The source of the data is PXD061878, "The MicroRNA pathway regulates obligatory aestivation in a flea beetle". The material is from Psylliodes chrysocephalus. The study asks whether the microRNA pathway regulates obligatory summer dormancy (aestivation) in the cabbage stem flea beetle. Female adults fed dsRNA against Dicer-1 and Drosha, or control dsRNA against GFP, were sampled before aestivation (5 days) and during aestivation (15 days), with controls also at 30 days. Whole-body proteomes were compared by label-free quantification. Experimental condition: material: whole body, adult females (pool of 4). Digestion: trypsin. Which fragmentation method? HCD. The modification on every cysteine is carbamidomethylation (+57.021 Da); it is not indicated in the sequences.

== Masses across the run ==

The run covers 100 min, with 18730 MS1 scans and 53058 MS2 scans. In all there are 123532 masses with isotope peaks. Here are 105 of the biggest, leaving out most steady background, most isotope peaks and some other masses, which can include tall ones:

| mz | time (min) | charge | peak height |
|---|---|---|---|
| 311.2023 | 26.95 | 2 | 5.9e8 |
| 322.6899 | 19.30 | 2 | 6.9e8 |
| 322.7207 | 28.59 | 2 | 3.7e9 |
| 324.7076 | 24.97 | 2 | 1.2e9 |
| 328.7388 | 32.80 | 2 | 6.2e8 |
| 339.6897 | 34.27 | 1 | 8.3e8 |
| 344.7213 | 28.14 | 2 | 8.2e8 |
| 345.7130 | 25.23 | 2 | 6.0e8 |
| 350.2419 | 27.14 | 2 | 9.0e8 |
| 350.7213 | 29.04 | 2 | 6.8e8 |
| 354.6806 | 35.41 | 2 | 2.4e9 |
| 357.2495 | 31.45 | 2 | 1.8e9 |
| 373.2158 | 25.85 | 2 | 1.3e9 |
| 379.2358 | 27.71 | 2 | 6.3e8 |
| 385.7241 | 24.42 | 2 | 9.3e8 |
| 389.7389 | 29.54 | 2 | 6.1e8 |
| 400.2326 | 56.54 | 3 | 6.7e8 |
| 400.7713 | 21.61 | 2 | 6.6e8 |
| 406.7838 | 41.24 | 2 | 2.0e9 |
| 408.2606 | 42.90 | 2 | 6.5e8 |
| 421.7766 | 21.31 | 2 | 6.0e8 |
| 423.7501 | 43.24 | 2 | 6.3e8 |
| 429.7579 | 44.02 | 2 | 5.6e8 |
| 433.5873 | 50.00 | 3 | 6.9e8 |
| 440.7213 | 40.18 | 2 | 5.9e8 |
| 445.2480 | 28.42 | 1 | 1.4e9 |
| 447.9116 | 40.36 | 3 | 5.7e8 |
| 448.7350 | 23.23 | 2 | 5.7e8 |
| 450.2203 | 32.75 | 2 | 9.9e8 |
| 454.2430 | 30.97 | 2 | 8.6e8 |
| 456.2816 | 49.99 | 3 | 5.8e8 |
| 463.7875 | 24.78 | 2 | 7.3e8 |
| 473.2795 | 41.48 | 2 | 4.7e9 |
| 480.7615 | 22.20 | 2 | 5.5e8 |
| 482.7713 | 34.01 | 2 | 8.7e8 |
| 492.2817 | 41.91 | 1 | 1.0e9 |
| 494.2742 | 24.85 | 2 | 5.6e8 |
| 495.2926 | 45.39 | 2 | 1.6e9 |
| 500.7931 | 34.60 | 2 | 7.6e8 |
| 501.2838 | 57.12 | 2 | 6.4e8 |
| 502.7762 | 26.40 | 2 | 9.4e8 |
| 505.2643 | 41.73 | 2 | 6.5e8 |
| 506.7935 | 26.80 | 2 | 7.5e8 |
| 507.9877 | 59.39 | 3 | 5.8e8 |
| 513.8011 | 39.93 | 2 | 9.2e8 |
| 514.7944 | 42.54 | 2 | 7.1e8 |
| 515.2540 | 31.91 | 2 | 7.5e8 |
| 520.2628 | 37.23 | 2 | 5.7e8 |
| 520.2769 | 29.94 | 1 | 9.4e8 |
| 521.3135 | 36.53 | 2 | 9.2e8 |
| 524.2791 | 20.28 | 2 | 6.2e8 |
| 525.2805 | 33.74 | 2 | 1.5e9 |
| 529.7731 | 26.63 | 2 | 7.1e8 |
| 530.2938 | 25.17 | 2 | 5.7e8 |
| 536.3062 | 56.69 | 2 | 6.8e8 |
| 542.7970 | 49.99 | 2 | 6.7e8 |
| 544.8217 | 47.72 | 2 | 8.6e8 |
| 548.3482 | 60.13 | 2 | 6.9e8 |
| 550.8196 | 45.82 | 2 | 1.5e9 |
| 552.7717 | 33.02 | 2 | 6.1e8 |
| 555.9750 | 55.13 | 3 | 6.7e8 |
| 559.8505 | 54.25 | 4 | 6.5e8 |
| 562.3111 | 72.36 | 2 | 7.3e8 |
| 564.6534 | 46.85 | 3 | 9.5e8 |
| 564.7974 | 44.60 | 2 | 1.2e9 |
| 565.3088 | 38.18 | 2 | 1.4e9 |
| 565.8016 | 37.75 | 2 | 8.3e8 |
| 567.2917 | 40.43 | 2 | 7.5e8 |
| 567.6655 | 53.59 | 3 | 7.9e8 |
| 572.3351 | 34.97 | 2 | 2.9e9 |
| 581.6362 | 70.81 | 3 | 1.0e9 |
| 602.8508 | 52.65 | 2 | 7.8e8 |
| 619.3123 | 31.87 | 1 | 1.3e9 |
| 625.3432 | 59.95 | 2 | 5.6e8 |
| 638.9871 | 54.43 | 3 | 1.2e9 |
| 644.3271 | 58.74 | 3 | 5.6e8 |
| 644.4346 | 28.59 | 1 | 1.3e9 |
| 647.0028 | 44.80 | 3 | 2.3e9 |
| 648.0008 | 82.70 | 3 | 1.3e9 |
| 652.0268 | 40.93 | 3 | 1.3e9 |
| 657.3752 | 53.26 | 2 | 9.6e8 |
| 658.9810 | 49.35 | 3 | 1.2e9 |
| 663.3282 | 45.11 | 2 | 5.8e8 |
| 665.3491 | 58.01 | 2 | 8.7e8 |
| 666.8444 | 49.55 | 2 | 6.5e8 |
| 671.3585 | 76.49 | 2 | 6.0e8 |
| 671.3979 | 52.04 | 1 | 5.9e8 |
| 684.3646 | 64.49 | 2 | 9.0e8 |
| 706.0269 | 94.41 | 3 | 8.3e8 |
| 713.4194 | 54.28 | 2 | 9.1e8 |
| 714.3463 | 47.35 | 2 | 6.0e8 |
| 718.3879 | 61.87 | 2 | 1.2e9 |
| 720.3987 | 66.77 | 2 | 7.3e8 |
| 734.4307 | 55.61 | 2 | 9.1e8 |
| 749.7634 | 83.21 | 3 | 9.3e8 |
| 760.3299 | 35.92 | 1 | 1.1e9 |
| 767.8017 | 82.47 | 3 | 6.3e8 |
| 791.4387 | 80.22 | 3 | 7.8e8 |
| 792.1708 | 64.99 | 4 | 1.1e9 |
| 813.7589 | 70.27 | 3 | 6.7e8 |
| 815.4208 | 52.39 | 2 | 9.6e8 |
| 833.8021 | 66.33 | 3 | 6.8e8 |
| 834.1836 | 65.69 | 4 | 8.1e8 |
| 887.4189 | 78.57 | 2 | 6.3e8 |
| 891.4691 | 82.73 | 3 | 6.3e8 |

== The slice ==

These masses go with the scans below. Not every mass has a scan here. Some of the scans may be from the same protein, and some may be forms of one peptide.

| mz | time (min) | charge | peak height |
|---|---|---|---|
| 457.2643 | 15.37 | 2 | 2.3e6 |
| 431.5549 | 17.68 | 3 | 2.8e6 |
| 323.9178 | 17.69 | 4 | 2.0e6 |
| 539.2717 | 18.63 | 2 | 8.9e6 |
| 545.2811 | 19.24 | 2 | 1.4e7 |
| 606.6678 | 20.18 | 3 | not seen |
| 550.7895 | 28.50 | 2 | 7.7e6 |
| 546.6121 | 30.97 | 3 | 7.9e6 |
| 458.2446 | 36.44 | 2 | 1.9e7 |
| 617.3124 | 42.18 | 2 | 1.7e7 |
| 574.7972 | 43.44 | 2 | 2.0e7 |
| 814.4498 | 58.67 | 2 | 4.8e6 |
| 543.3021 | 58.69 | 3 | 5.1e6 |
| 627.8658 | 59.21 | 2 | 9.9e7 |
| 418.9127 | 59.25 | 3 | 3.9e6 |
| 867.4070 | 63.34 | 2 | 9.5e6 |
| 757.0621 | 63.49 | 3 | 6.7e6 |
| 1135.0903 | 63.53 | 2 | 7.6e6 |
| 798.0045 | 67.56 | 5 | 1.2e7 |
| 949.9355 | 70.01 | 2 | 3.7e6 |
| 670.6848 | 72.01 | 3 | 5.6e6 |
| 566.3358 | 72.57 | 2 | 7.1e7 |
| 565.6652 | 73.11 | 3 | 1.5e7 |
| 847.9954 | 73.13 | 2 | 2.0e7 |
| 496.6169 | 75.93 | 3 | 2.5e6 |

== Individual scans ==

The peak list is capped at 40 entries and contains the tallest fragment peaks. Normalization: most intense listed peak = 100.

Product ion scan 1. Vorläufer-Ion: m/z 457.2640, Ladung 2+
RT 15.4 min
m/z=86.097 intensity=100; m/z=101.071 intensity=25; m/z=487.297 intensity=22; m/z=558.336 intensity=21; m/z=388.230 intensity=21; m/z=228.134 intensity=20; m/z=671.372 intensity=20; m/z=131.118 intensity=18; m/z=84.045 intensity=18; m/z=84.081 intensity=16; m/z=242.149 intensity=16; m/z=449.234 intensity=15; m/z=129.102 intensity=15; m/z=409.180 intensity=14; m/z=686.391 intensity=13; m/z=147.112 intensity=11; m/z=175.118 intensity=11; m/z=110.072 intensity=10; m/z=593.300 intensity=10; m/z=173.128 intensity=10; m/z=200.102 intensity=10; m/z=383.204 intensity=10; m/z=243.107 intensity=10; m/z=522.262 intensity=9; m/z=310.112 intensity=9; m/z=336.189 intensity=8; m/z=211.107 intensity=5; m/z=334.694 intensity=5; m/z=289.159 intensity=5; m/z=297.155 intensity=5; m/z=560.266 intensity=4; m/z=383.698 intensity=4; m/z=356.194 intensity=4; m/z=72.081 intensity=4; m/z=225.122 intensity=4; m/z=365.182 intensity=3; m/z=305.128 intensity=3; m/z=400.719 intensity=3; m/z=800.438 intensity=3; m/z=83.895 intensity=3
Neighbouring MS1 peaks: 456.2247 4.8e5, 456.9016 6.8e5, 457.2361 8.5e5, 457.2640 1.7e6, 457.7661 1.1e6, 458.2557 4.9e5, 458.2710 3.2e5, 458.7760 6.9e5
Proposed sequence: INQAVVNR (99%)
Source protein: Vinculin (PSYICH_LOCUS3225, A0A9P0G8R2)
Annotated peaks: 86.10 = imm(L/I), 101.07 = imm(Q), 487.30 = y4, 558.34 = y5, 388.23 = y3, 228.13 = b2, 84.05 = imm(Q-NH3), 686.39 = y6, 175.12 = y1, 200.10 = internal QA, 243.11 = internal NQ, 211.11 = b2-NH3, 289.16 = y2, 356.19 = b3, 72.08 = imm(V), 400.72 = y7^2, 800.44 = y7

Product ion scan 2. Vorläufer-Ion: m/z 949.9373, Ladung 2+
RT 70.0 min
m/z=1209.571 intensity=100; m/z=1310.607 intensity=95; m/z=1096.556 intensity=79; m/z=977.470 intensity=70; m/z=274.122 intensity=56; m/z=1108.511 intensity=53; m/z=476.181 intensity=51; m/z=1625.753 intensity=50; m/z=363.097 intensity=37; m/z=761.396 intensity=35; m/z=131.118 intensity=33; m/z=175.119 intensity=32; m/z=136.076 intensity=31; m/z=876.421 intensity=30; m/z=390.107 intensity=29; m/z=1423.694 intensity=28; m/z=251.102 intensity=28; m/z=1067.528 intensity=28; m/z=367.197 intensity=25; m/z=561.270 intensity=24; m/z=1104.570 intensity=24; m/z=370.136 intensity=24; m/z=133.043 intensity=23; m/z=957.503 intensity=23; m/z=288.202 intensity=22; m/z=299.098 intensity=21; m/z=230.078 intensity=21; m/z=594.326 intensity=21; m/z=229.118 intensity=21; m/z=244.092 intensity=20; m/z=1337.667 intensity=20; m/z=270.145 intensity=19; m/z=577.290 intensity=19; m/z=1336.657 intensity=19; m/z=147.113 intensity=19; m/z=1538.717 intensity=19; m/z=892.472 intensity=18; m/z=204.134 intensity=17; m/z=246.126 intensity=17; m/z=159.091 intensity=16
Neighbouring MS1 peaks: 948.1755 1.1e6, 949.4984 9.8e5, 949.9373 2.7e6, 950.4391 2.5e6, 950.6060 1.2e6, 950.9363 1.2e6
Proposed sequence: LCSDLTTMTDALCELR (99%)
Source protein: Vinculin (PSYICH_LOCUS3225, A0A9P0G8R2)
Annotated peaks: 1209.57 = y10, 1310.61 = y11, 977.47 = y8, 274.12 = b2, 1108.51 = y9, 476.18 = b4, 1625.75 = y14, 363.10 = internal CSD, 761.40 = y6, 175.12 = y1, 876.42 = y7, 1423.69 = y12, 133.04 = imm(C(cam)), 288.20 = y2, 229.12 = internal DL, 1538.72 = y13, 246.13 = a2

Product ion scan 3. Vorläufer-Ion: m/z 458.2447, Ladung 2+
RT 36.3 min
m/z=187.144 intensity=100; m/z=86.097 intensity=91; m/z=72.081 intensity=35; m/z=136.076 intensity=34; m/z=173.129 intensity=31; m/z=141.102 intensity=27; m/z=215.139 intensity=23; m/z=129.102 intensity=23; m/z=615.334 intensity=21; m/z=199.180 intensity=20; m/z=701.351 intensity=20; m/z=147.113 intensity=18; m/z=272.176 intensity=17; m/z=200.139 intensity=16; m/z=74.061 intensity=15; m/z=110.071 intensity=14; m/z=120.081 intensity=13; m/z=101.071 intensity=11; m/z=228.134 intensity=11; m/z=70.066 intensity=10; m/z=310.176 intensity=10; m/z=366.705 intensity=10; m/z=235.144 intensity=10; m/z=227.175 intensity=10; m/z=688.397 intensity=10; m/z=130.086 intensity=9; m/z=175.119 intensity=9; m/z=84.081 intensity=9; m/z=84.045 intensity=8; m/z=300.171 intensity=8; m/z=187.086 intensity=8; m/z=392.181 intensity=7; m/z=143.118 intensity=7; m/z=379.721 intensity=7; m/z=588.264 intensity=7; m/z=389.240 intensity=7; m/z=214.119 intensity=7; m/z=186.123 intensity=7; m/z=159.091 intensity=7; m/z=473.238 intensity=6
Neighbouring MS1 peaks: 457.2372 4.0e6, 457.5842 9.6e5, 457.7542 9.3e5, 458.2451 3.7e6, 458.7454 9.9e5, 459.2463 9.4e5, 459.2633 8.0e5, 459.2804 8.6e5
Proposed sequence: TLLDYYK (99%)
Source protein: MOSC domain-containing protein (PSYICH_LOCUS7848, A0A9P0CLJ0)
Annotated peaks: 187.14 = a2, 86.10 = imm(L/I), 136.08 = imm(Y), 215.14 = b2, 129.10 = y1-H2O, 199.18 = internal LL-CO, 701.35 = y5, 147.11 = y1, 74.06 = a1, 310.18 = y2, 227.18 = internal LL, 130.09 = y1-NH3, 84.08 = imm(K-NH3), 392.18 = internal LDY, 588.26 = y4, 473.24 = y3

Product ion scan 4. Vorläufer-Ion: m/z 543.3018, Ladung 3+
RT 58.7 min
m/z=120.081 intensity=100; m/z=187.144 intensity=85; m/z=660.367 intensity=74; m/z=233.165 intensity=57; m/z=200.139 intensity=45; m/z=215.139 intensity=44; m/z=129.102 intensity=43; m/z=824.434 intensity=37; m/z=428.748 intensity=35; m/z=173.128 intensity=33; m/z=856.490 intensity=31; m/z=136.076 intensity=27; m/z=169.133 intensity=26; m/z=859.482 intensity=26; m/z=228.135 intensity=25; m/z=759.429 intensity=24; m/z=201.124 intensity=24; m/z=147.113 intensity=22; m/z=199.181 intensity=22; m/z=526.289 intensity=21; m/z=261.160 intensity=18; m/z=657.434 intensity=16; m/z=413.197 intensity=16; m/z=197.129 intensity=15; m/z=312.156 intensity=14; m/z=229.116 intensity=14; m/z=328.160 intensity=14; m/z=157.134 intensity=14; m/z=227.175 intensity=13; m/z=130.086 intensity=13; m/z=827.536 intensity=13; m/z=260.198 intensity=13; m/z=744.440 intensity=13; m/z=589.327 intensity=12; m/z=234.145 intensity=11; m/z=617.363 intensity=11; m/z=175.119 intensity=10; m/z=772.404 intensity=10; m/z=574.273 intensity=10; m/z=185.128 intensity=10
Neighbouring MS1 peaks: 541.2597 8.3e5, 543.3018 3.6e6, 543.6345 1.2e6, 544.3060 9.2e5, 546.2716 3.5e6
Proposed sequence: TIESILDPVAQQVSK (99%)
Source protein: Vinculin (PSYICH_LOCUS3225, A0A9P0G8R2)
Annotated peaks: 187.14 = a2, 660.37 = y6, 215.14 = b2, 129.10 = y1-H2O, 428.75 = y8^2, 856.49 = y8, 759.43 = y7, 147.11 = y1, 526.29 = b5-H2O, 197.13 = b2-H2O, 312.16 = internal DPV, 328.16 = internal AQQ, 130.09 = y1-NH3, 589.33 = y5, 234.15 = y2, 772.40 = b7

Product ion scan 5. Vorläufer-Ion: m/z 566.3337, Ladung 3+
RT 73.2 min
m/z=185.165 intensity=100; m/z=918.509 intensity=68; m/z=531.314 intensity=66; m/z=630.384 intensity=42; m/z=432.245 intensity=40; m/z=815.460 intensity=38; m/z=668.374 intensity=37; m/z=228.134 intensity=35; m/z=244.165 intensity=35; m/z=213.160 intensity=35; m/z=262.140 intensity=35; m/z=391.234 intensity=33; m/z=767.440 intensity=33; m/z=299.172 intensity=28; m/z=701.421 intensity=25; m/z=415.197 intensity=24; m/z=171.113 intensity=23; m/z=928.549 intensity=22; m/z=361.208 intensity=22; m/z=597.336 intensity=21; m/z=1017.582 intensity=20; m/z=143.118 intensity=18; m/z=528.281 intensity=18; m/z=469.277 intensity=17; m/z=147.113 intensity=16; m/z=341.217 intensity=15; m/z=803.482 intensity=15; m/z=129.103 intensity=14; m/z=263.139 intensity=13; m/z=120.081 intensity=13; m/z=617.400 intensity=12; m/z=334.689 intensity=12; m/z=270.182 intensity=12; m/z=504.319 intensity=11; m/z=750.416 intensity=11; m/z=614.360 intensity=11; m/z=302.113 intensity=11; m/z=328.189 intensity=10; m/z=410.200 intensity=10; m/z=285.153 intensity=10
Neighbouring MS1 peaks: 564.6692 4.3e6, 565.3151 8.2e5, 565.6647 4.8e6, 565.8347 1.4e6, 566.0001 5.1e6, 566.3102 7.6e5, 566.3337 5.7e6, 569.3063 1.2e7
Proposed sequence: LGGLQQAVLNAVVAVDK via the M+2 peak (99%)
Source protein: Vinculin (PSYICH_LOCUS3225, A0A9P0G8R2)
Annotated peaks: 185.17 = internal VL-CO, 531.31 = y5, 630.38 = y6, 432.25 = y4, 815.46 = y8, 668.37 = b7, 228.13 = b3, 213.16 = internal VL, 262.14 = y2, 767.44 = b8, 299.17 = internal GLQ, 701.42 = y7, 171.11 = b2, 928.55 = y9, 361.21 = y3, 597.34 = b6, 143.12 = a2, 469.28 = b5, 147.11 = y1, 341.22 = b4, 129.10 = y1-H2O, 270.18 = internal AVV, 750.42 = b8-NH3

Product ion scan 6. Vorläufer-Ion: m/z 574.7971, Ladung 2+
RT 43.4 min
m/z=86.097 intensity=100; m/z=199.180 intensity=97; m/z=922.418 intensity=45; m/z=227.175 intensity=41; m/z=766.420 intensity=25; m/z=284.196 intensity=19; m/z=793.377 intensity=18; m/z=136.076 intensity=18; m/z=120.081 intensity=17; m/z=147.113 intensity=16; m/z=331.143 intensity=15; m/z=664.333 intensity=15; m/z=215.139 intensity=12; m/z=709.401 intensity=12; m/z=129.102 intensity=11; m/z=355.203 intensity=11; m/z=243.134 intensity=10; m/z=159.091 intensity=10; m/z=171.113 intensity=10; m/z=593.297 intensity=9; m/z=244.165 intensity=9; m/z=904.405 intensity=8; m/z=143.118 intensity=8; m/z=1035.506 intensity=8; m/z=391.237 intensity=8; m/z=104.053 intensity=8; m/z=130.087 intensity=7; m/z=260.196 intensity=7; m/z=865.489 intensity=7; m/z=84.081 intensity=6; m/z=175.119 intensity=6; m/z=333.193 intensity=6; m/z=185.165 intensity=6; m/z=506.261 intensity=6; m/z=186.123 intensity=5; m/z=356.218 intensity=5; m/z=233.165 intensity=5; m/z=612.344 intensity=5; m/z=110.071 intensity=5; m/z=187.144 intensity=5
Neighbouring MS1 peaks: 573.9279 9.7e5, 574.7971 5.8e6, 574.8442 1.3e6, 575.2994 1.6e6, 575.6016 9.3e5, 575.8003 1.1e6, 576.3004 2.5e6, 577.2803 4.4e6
Proposed sequence: LLEEASDMLK (99%)
Source protein: Vinculin (PSYICH_LOCUS3225, A0A9P0G8R2)
Annotated peaks: 86.10 = imm(L/I), 199.18 = a2, 922.42 = y8, 227.18 = b2, 793.38 = y7, 147.11 = y1, 664.33 = y6, 215.14 = internal LE-CO, 129.10 = y1-H2O, 243.13 = internal LE, 593.30 = y5, 904.41 = y8-H2O, 1035.51 = y9, 391.24 = y3, 104.05 = imm(M), 130.09 = y1-NH3, 260.20 = y2, 84.08 = imm(K-NH3), 506.26 = y4, 356.22 = b3

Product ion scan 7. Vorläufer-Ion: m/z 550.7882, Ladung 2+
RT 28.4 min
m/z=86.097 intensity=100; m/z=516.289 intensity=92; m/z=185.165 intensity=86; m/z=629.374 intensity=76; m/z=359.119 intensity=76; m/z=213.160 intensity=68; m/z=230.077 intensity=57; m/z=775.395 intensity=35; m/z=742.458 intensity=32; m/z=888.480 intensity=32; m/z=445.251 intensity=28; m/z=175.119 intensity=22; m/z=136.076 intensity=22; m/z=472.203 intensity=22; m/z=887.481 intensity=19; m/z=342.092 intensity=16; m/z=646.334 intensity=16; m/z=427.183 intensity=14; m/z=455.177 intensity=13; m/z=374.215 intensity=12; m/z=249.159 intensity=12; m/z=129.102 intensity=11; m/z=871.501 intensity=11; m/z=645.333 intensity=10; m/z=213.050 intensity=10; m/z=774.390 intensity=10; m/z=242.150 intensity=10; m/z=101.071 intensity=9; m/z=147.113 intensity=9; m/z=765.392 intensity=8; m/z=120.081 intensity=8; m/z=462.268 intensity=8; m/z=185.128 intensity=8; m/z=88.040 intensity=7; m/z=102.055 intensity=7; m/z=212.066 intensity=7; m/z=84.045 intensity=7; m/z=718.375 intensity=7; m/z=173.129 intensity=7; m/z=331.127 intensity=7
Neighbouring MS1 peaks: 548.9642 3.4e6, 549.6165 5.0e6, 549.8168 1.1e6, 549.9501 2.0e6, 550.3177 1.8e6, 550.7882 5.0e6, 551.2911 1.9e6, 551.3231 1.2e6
Proposed sequence: DNELIAAAQR (99%)
Source protein: Vinculin (PSYICH_LOCUS3225, A0A9P0G8R2)
Annotated peaks: 86.10 = imm(L/I), 516.29 = y5, 629.37 = y6, 359.12 = b3, 230.08 = b2, 742.46 = y7, 445.25 = y4, 175.12 = y1, 472.20 = b4, 342.09 = b3-NH3, 455.18 = b4-NH3, 374.22 = y3, 871.50 = y8, 213.05 = b2-NH3, 101.07 = imm(Q), 185.13 = internal IA, 88.04 = a1, 102.06 = imm(E), 212.07 = b2-H2O, 84.05 = imm(E-H2O), 331.13 = a3

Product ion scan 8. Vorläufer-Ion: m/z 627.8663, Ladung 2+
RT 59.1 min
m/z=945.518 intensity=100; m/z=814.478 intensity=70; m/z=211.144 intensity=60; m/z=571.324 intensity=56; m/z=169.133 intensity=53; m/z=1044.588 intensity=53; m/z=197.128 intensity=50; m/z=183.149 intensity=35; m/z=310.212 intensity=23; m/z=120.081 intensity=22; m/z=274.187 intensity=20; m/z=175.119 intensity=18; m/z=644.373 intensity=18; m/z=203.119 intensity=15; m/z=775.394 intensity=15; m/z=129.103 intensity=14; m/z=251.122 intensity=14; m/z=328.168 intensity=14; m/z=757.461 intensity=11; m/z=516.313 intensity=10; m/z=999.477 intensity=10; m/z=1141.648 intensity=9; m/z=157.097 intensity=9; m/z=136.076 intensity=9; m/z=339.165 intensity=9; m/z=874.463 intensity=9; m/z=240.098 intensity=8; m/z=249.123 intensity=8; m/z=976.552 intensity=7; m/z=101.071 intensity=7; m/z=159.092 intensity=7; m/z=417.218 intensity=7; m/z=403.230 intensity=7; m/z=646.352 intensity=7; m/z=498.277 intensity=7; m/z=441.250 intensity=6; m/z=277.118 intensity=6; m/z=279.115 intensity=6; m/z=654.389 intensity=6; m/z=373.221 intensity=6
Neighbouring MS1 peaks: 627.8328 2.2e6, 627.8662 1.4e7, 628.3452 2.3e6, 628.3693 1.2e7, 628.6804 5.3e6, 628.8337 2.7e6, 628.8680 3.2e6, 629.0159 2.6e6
Proposed sequence: LPVMGLQLEVR (99%)
Source protein: MOSC domain-containing protein (PSYICH_LOCUS7848, A0A9P0CLJ0)
Annotated peaks: 945.52 = y8, 814.48 = y7, 211.14 = b2, 571.32 = y10^2, 169.13 = internal PV-CO, 1044.59 = y9, 197.13 = internal PV, 183.15 = a2, 310.21 = b3, 274.19 = y2, 175.12 = y1, 644.37 = y5, 328.17 = internal PVM, 757.46 = y6, 516.31 = y4, 1141.65 = y10, 101.07 = imm(Q), 403.23 = y3, 498.28 = b5, 441.25 = b4

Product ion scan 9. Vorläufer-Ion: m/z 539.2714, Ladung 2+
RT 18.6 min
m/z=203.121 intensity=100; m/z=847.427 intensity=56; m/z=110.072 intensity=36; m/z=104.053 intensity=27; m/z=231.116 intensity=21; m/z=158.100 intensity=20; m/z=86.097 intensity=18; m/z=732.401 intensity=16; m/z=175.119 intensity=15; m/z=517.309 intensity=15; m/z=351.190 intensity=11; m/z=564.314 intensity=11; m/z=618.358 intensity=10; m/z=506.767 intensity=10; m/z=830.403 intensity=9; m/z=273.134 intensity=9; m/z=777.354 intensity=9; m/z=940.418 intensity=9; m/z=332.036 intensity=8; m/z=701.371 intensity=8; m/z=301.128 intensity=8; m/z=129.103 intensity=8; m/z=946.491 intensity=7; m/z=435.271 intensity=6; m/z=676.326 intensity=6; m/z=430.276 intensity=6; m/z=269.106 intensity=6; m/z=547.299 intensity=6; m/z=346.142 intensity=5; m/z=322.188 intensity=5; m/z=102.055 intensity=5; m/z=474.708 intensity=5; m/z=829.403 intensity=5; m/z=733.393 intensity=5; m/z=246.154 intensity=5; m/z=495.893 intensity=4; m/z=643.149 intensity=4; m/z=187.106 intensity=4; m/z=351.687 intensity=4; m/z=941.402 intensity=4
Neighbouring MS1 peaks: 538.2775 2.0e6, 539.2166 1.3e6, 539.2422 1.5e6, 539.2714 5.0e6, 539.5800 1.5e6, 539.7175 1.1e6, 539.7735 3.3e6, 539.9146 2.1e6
Proposed sequence: MVDNTSAIAR (99%)
Source protein: Vinculin (PSYICH_LOCUS3225, A0A9P0G8R2)
Annotated peaks: 203.12 = a2, 847.43 = y8, 104.05 = imm(M), 231.12 = b2, 86.10 = imm(L/I), 732.40 = y7, 175.12 = y1, 517.31 = y5, 618.36 = y6, 830.40 = y8-NH3, 946.49 = y9, 430.28 = y4, 346.14 = b3, 246.15 = y2

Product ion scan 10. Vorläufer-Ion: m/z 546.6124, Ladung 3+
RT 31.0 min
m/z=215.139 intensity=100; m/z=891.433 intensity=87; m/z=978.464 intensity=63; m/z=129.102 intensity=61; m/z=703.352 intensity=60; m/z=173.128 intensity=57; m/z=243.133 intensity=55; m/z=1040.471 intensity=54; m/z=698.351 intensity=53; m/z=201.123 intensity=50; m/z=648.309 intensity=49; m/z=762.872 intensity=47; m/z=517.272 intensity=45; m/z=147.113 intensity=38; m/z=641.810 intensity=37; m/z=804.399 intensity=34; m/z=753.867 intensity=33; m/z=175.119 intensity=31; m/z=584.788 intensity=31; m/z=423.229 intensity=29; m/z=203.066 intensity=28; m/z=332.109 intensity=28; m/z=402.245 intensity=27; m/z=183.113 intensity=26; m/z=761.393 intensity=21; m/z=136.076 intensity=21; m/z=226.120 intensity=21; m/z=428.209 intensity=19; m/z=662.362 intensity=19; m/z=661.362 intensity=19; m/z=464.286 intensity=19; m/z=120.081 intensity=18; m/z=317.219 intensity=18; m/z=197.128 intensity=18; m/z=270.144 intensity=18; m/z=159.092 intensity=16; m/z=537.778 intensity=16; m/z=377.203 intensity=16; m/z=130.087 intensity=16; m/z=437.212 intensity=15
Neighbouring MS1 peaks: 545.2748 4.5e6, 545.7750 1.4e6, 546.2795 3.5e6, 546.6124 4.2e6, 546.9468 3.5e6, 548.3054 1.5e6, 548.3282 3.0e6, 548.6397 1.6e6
Proposed sequence: IELNKGECTEFGIK (99%)
Source protein: MOSC domain-containing protein (PSYICH_LOCUS7848, A0A9P0CLJ0)
Annotated peaks: 215.14 = a2, 129.10 = y1-H2O, 243.13 = b2, 1040.47 = y9, 698.35 = y12^2, 762.87 = y13^2, 147.11 = y1, 641.81 = y11^2, 753.87 = y13-H2O^2, 584.79 = y10^2, 428.21 = y11^3, 464.29 = y4, 120.08 = imm(F), 317.22 = y3, 130.09 = y1-NH3

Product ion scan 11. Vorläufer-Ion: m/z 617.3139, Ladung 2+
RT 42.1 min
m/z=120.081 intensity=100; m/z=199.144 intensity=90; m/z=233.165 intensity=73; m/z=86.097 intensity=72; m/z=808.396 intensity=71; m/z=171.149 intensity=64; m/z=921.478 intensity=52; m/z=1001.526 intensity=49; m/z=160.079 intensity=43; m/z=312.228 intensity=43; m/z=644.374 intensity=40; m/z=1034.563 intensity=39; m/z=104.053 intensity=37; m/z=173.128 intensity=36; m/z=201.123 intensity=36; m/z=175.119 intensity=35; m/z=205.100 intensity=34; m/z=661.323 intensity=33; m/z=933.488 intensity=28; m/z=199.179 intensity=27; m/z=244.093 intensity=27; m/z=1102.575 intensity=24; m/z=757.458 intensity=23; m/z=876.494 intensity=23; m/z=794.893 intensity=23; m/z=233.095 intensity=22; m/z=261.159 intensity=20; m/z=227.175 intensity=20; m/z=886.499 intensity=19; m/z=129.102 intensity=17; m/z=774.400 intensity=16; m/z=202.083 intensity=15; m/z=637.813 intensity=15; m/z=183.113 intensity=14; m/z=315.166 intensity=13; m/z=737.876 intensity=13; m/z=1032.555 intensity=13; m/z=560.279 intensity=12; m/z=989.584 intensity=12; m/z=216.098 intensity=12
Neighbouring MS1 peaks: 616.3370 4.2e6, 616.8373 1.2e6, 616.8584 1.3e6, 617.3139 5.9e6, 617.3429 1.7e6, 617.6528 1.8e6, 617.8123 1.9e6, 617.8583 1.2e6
Proposed sequence: MTDEINEIIR (99%)
Source protein: Vinculin (PSYICH_LOCUS3225, A0A9P0G8R2)
Annotated peaks: 86.10 = imm(L/I), 1001.53 = y8, 644.37 = y5, 104.05 = imm(M), 175.12 = y1, 205.10 = a2, 1102.58 = y9, 757.46 = y6, 233.10 = b2, 886.50 = y7
Looks chimeric with: VVILFTQEQR, charge 2, m/z 616.86; its peaks: 199.14 = b2, 312.23 = b3, 560.28 = y4, 661.32 = y5, 808.40 = y6, 921.48 = y7, 1034.56 = y8

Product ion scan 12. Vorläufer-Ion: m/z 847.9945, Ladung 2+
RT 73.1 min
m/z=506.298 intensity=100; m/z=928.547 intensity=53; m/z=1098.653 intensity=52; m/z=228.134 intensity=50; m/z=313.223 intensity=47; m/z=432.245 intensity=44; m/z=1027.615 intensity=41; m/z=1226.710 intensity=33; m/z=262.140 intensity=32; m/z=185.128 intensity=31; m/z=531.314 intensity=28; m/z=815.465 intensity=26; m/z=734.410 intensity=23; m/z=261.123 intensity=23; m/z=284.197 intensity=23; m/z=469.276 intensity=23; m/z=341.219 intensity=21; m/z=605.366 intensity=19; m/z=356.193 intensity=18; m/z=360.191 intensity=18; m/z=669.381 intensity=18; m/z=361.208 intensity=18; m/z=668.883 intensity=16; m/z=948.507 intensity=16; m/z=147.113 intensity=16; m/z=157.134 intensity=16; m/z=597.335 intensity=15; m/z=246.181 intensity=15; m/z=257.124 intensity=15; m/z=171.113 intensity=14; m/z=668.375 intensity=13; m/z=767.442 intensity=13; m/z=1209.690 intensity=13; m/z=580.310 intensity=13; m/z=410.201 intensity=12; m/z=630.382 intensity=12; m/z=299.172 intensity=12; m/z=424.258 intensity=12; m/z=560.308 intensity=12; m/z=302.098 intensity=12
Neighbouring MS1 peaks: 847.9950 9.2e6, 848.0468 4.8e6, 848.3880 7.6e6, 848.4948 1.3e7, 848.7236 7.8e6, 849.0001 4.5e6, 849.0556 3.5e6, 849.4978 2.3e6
Proposed sequence: LGGLQQAVLNAVVAVDK (99%)
Source protein: Vinculin (PSYICH_LOCUS3225, A0A9P0G8R2)
Annotated peaks: 928.55 = y9, 1098.65 = y11, 228.13 = b3, 313.22 = a4, 432.25 = y4, 1027.62 = y10, 1226.71 = y12, 262.14 = y2, 531.31 = y5, 815.47 = y8, 284.20 = internal AVL, 469.28 = b5, 341.22 = b4, 356.19 = internal GGLQ, 669.38 = y13-NH3^2, 361.21 = y3, 668.88 = y13-H2O^2, 147.11 = y1, 597.34 = b6, 257.12 = internal QQ, 171.11 = b2, 668.38 = b7, 767.44 = b8, 1209.69 = y12-NH3, 580.31 = b6-NH3, 630.38 = y6, 299.17 = internal GLQ

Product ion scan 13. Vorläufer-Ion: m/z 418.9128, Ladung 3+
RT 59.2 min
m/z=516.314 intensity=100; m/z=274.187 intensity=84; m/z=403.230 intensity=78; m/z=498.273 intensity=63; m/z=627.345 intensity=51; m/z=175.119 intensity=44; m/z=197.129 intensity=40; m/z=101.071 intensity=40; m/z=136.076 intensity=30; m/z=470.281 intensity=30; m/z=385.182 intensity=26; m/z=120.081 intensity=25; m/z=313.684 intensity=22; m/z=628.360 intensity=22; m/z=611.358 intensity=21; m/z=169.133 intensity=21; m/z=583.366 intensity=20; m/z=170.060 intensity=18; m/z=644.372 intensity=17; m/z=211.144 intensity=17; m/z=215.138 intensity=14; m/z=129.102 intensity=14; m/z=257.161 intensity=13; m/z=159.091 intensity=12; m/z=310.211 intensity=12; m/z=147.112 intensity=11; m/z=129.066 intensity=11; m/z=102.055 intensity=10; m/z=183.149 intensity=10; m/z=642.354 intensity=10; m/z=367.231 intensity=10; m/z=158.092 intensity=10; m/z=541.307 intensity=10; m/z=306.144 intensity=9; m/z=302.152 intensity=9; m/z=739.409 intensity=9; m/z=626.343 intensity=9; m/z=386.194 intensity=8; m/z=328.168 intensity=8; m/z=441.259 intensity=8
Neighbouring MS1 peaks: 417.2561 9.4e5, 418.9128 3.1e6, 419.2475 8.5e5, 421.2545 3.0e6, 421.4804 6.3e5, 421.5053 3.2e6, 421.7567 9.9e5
Same neutral mass as scan 8, in a different charge state and at about the same time. The peaks in common include that scan's b2, b3, b5, y1, y2, y3, y4 and y5.
Proposed sequence: LPVMGLQLEVR (99%)
Source protein: MOSC domain-containing protein (PSYICH_LOCUS7848, A0A9P0CLJ0)
Annotated peaks: 516.31 = y4, 274.19 = y2, 403.23 = y3, 498.27 = b5, 627.35 = y5-NH3, 175.12 = y1, 197.13 = internal PV, 101.07 = imm(Q), 470.28 = a5, 313.68 = y5-H2O^2, 611.36 = b6, 169.13 = internal PV-CO, 583.37 = a6, 644.37 = y5, 211.14 = b2, 257.16 = y2-NH3, 310.21 = b3, 102.06 = imm(E), 183.15 = a2, 158.09 = y1-NH3, 302.15 = internal MGL, 739.41 = b7, 328.17 = internal PVM

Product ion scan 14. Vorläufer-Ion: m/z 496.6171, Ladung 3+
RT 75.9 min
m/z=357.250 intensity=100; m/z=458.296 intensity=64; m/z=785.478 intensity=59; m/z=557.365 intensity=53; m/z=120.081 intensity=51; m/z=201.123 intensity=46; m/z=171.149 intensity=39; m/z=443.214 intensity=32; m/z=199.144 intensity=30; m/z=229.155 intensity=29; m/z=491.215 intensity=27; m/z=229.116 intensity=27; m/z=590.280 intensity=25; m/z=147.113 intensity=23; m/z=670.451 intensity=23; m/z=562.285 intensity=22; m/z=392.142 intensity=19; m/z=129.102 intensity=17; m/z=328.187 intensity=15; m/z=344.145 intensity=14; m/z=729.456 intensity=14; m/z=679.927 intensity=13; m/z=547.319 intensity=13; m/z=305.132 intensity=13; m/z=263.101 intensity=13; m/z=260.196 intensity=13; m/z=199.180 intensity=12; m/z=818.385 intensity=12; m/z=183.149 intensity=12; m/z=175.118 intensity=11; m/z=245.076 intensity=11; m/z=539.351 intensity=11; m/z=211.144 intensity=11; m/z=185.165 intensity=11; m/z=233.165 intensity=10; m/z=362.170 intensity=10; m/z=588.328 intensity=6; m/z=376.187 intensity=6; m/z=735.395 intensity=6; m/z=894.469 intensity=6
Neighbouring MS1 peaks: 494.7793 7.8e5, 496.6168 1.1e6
Proposed sequence: VVEDFIDIVTPLK (99%)
Source protein: Vinculin (PSYICH_LOCUS3225, A0A9P0G8R2)
Annotated peaks: 357.25 = y3, 458.30 = y4, 785.48 = y7, 557.37 = y5, 120.08 = imm(F), 201.12 = internal VT, 171.15 = a2, 443.21 = b4, 199.14 = b2, 491.22 = internal VEDF, 229.12 = internal VE, 590.28 = b5, 147.11 = y1, 670.45 = y6, 562.29 = a5, 392.14 = internal EDF, 129.10 = y1-H2O, 328.19 = b3, 344.15 = internal VED, 263.10 = internal DF, 260.20 = y2, 818.39 = b7, 183.15 = internal PL-CO, 245.08 = internal ED, 539.35 = y5-H2O, 211.14 = internal PL, 376.19 = internal DFI

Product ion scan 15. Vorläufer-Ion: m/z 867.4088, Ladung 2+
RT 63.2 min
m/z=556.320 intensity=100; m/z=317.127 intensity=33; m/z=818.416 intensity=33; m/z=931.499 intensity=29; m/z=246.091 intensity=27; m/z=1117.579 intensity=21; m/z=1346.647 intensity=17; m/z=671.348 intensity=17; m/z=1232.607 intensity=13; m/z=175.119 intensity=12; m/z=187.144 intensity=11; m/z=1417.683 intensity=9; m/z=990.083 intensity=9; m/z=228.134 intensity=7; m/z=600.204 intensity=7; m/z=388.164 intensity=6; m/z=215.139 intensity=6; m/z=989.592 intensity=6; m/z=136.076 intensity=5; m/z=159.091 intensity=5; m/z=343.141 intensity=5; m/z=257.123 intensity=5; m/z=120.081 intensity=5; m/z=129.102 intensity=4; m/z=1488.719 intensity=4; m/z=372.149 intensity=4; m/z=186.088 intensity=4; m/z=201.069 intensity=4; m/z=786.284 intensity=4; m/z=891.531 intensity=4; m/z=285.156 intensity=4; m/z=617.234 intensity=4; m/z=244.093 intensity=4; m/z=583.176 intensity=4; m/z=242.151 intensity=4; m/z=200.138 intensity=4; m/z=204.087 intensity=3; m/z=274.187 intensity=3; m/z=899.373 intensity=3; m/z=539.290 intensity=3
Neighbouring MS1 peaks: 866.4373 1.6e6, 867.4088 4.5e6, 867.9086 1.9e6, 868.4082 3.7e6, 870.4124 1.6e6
Proposed sequence: MNAANDWLFDPNAVR (99%)
Source protein: Vinculin (PSYICH_LOCUS3225, A0A9P0G8R2)
Annotated peaks: 556.32 = y5, 317.13 = b3, 818.42 = y7, 931.50 = y8, 246.09 = b2, 1117.58 = y9, 1346.65 = y11, 671.35 = y6, 1232.61 = y10, 175.12 = y1, 1417.68 = y12, 600.20 = b6-NH3, 388.16 = b4, 159.09 = imm(W), 257.12 = internal NAA, 120.08 = imm(F), 1488.72 = y13, 372.15 = internal AAND, 186.09 = internal NA, 786.28 = b7-NH3, 285.16 = internal NAV, 617.23 = b6, 274.19 = y2, 899.37 = b8-NH3, 539.29 = y5-NH3

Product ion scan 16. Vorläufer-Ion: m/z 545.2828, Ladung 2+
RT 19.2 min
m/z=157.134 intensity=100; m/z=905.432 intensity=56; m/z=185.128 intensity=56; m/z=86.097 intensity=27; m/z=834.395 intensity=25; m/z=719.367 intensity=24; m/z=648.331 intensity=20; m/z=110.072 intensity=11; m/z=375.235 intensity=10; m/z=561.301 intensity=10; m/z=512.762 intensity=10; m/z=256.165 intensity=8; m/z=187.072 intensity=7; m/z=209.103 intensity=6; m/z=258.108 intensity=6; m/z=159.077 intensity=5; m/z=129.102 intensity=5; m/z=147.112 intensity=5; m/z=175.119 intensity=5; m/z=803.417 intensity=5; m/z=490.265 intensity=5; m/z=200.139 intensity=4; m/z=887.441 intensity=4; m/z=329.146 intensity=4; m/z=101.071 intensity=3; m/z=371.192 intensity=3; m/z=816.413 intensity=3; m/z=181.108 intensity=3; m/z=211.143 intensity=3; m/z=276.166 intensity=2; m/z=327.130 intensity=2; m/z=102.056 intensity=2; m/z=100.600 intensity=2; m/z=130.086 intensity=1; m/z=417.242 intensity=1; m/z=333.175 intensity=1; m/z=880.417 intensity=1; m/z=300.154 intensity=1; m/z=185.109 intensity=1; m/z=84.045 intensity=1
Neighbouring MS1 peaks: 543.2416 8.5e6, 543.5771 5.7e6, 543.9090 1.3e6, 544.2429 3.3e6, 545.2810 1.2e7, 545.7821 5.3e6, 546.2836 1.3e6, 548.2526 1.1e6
Proposed sequence: AIADASADVTR (99%)
Source protein: Vinculin (PSYICH_LOCUS3225, A0A9P0G8R2)
Annotated peaks: 157.13 = a2, 905.43 = y9, 185.13 = b2, 86.10 = imm(L/I), 834.40 = y8, 719.37 = y7, 648.33 = y6, 375.24 = y3, 561.30 = y5, 256.17 = b3, 187.07 = internal AD, 258.11 = internal ADA, 159.08 = internal AS, 175.12 = y1, 490.27 = y4, 371.19 = b4, 276.17 = y2, 300.15 = internal IAD

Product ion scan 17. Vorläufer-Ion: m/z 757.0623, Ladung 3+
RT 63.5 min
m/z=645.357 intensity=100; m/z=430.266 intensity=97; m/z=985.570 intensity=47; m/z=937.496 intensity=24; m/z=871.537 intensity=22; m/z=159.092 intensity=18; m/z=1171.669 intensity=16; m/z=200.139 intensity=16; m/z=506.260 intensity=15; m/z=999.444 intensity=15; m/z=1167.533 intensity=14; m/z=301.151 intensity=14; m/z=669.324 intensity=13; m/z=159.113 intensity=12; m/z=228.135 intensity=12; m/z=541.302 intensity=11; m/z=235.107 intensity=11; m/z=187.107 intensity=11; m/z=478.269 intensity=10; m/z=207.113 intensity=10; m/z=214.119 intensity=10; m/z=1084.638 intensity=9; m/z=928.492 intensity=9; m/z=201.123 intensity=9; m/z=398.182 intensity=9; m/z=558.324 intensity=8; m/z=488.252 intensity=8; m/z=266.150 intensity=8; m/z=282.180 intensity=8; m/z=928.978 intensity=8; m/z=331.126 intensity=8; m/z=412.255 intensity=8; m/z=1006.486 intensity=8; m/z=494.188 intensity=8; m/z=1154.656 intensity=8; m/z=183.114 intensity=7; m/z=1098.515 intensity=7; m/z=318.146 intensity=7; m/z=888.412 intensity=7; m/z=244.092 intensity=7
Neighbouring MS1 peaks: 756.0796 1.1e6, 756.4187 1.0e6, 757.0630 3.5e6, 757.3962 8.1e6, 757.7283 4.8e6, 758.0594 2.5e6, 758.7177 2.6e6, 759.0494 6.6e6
Proposed sequence: FSTGLYSDQVSVNLISQPSVK (99%)
Source protein: MOSC domain-containing protein (PSYICH_LOCUS7848, A0A9P0CLJ0)
Annotated peaks: 645.36 = y6, 430.27 = y4, 985.57 = y9, 1171.67 = y11, 200.14 = internal QV-CO, 506.26 = b5, 999.44 = b9, 1167.53 = b11-H2O, 301.15 = internal SVN, 669.32 = b6, 159.11 = internal VS-CO, 228.14 = internal QV, 541.30 = y5-NH3, 235.11 = b2, 187.11 = internal VS, 478.27 = a5, 207.11 = a2, 214.12 = internal VN, 1084.64 = y10, 201.12 = internal IS, 558.32 = y5, 488.25 = b5-H2O, 331.13 = internal SDQ, 412.26 = y4-H2O, 494.19 = internal YSDQ, 183.11 = internal IS-H2O, 1098.52 = b10, 318.15 = b3-H2O, 244.09 = internal DQ

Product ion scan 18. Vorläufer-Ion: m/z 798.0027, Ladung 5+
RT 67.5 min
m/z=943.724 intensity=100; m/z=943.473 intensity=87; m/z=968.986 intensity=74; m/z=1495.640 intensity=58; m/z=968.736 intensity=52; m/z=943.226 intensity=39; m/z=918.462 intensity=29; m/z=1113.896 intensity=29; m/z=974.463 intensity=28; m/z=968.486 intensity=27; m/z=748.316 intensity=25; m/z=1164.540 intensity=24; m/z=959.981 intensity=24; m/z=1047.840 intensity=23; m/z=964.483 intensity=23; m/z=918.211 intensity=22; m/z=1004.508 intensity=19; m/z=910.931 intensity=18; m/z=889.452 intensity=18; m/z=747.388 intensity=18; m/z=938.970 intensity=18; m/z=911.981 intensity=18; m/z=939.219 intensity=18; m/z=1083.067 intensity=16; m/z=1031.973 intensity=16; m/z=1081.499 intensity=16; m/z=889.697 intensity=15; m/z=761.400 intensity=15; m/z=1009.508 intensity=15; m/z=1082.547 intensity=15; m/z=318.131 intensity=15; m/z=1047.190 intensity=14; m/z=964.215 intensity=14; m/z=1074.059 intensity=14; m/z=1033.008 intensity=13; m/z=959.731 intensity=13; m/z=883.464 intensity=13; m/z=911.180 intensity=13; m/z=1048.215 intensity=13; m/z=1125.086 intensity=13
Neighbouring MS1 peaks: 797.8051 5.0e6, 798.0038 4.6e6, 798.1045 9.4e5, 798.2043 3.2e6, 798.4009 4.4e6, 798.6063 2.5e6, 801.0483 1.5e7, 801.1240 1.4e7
Proposed sequence: ITTDTITVNHFRPNLVVDGPGLKPYDEDDWEWIK via the M+2 peak (50%)
Source protein: MOSC domain-containing protein (PSYICH_LOCUS7848, A0A9P0CLJ0), if the peptide is right
Annotated peaks: 1495.64 = y11, 1113.90 = y28^3, 974.46 = y16^2, 748.32 = y11^2, 911.98 = b16^2, 1031.97 = y17^2, 1081.50 = y18^2, 761.40 = y5, 318.13 = internal TTD, 1047.19 = y26^3

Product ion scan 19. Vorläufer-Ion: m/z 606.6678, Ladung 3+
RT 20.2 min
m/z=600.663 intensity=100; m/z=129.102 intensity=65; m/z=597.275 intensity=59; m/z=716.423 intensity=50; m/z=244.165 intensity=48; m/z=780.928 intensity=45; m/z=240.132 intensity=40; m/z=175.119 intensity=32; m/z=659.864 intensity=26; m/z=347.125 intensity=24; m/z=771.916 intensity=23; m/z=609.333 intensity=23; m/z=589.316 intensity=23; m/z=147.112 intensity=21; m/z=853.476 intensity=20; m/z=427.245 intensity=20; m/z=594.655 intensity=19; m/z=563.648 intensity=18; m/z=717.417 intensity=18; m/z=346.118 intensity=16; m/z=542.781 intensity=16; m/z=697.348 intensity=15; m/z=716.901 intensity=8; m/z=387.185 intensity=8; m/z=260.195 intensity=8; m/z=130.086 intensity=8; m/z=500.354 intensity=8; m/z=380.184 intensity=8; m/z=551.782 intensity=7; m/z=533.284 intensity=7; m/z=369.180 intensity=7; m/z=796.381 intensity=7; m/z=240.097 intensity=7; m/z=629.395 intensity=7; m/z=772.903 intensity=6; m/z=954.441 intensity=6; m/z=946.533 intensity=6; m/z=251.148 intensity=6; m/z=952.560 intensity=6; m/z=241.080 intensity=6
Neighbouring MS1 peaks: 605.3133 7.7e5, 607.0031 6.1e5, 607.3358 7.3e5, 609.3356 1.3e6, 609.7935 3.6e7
Proposed sequence: EKELTHQVHSEILVR (99%)
Source protein: Vinculin (PSYICH_LOCUS3225, A0A9P0G8R2)
Annotated peaks: 600.66 = parent-H2O^3, 716.42 = y6, 780.93 = y13^2, 240.13 = b2-H2O, 175.12 = y1, 659.86 = y11^2, 771.92 = y13-H2O^2, 609.33 = y10^2, 853.48 = y7, 427.25 = y7^2, 563.65 = y14^3, 542.78 = b9-H2O^2, 387.19 = b3, 500.35 = y4, 551.78 = b9^2, 369.18 = b3-H2O, 629.40 = y5, 772.90 = b13^2, 952.56 = y8

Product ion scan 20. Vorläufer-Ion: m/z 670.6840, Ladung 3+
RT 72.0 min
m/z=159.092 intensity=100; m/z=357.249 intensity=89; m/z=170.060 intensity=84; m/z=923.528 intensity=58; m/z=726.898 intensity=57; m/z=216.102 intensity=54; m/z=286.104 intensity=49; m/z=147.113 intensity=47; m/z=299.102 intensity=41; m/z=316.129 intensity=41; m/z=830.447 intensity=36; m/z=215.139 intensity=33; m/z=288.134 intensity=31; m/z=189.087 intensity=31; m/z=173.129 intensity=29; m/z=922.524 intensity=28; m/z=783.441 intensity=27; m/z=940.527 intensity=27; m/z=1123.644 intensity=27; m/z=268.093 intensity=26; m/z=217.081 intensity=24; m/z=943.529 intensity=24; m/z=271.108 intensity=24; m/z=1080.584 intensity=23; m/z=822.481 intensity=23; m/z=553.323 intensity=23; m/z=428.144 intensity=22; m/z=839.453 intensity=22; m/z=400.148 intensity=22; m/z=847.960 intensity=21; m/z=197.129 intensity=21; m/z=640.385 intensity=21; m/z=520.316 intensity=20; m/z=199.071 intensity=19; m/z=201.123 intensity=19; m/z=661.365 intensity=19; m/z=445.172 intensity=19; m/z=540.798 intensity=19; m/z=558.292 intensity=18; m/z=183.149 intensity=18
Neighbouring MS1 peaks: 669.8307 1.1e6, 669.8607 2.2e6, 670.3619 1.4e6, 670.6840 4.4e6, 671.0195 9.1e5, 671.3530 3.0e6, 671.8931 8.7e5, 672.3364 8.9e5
Proposed sequence: WEEIGTLTHLYFYPLK (99%)
Source protein: MOSC domain-containing protein (PSYICH_LOCUS7848, A0A9P0CLJ0)
Annotated peaks: 159.09 = imm(W), 357.25 = y3, 726.90 = y12^2, 147.11 = y1, 316.13 = b2, 830.45 = y6, 215.14 = internal TL, 288.13 = a2, 783.44 = y13^2, 943.53 = y7, 1080.58 = y8, 839.45 = y14-NH3^2, 847.96 = y14^2, 197.13 = internal TL-H2O, 520.32 = y4, 445.17 = b3, 540.80 = y8^2

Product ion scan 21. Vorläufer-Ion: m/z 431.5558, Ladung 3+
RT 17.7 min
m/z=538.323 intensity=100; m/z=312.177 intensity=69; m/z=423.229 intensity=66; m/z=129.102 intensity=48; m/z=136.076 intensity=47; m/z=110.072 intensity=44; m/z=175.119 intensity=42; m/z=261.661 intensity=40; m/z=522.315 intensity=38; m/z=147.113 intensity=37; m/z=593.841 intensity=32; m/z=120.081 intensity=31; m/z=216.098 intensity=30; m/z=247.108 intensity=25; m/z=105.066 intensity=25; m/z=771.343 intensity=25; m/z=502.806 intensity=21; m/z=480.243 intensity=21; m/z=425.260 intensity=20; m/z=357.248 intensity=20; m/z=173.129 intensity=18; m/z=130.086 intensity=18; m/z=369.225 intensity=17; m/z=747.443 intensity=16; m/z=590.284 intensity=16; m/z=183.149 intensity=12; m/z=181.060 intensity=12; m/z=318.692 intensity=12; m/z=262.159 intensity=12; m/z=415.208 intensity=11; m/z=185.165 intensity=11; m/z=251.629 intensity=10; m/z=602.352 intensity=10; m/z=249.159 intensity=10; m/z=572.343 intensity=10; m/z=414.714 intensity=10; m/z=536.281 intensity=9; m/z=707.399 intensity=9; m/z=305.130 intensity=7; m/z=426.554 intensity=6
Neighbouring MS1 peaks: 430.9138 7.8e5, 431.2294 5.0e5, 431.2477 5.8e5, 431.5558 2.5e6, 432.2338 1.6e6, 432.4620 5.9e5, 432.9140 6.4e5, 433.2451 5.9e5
Proposed sequence: LGYHDANPIHR (99%)
Source protein: MOSC domain-containing protein (PSYICH_LOCUS7848, A0A9P0CLJ0)
Annotated peaks: 312.18 = y2, 136.08 = imm(Y), 110.07 = imm(H), 175.12 = y1, 261.66 = y4^2, 522.32 = y4, 771.34 = b7, 480.24 = y8^2, 425.26 = y3, 590.28 = y10^2, 707.40 = y6

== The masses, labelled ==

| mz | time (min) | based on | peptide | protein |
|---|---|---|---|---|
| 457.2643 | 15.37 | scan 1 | INQAVVNR | Vinculin (A0A9P0G8R2) |
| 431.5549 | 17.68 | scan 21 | LGYHDANPIHR | MOSC domain-containing protein (A0A9P0CLJ0) |
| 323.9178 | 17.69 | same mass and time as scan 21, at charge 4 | LGYHDANPIHR | MOSC domain-containing protein (A0A9P0CLJ0) |
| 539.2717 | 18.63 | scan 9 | MVDNTSAIAR | Vinculin (A0A9P0G8R2) |
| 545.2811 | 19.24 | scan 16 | AIADASADVTR | Vinculin (A0A9P0G8R2) |
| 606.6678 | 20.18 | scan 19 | EKELTHQVHSEILVR | Vinculin (A0A9P0G8R2) |
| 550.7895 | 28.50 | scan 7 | DNELIAAAQR | Vinculin (A0A9P0G8R2) |
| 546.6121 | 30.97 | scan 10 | IELNKGECTEFGIK | MOSC domain-containing protein (A0A9P0CLJ0) |
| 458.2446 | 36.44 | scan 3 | TLLDYYK | MOSC domain-containing protein (A0A9P0CLJ0) |
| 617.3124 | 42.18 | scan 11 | MTDEINEIIR | Vinculin (A0A9P0G8R2) |
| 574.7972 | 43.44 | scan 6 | LLEEASDMLK | Vinculin (A0A9P0G8R2) |
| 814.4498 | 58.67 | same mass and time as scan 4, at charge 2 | TIESILDPVAQQVSK | Vinculin (A0A9P0G8R2) |
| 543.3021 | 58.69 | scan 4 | TIESILDPVAQQVSK | Vinculin (A0A9P0G8R2) |
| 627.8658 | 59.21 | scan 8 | LPVMGLQLEVR | MOSC domain-containing protein (A0A9P0CLJ0) |
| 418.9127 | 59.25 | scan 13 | LPVMGLQLEVR | MOSC domain-containing protein (A0A9P0CLJ0) |
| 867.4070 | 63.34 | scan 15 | MNAANDWLFDPNAVR | Vinculin (A0A9P0G8R2) |
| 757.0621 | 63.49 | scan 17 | FSTGLYSDQVSVNLISQPSVK | MOSC domain-containing protein (A0A9P0CLJ0) |
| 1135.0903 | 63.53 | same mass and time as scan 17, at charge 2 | FSTGLYSDQVSVNLISQPSVK | MOSC domain-containing protein (A0A9P0CLJ0) |
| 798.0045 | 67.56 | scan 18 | ITTDTITVNHFRPNLVVDGPGLKPYDEDDWEWIK via the M+2 peak (uncertain) | MOSC domain-containing protein (A0A9P0CLJ0), if the peptide is right |
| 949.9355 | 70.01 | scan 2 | LCSDLTTMTDALCELR | Vinculin (A0A9P0G8R2) |
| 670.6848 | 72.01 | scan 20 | WEEIGTLTHLYFYPLK | MOSC domain-containing protein (A0A9P0CLJ0) |
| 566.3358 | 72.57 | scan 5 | LGGLQQAVLNAVVAVDK via the M+2 peak | Vinculin (A0A9P0G8R2) |
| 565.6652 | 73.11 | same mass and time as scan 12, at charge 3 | LGGLQQAVLNAVVAVDK | Vinculin (A0A9P0G8R2) |
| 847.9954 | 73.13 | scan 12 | LGGLQQAVLNAVVAVDK | Vinculin (A0A9P0G8R2) |
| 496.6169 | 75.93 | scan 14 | VVEDFIDIVTPLK | Vinculin (A0A9P0G8R2) |

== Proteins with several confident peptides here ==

- Scans 1, 2, 4, 5, 6, 7, 9, 11, 12, 14, 15, 16 and 19: 12 peptides of Vinculin (PSYICH_LOCUS3225, A0A9P0G8R2). These scans cover residues 8-22, 86-95, 178-192, 236-245, 276-290, 323-338, 359-375, 479-499, 642-651, 870-879 and 908-918 of its 1021 residues.
- Scans 3, 8, 10, 13, 17, 20 and 21: 6 peptides of MOSC domain-containing protein (PSYICH_LOCUS7848, A0A9P0CLJ0). These scans cover residues 39-54, 59-72, 179-189, 198-204, 209-229 and 317-327 of its 344 residues. Scan 18 may belong here too.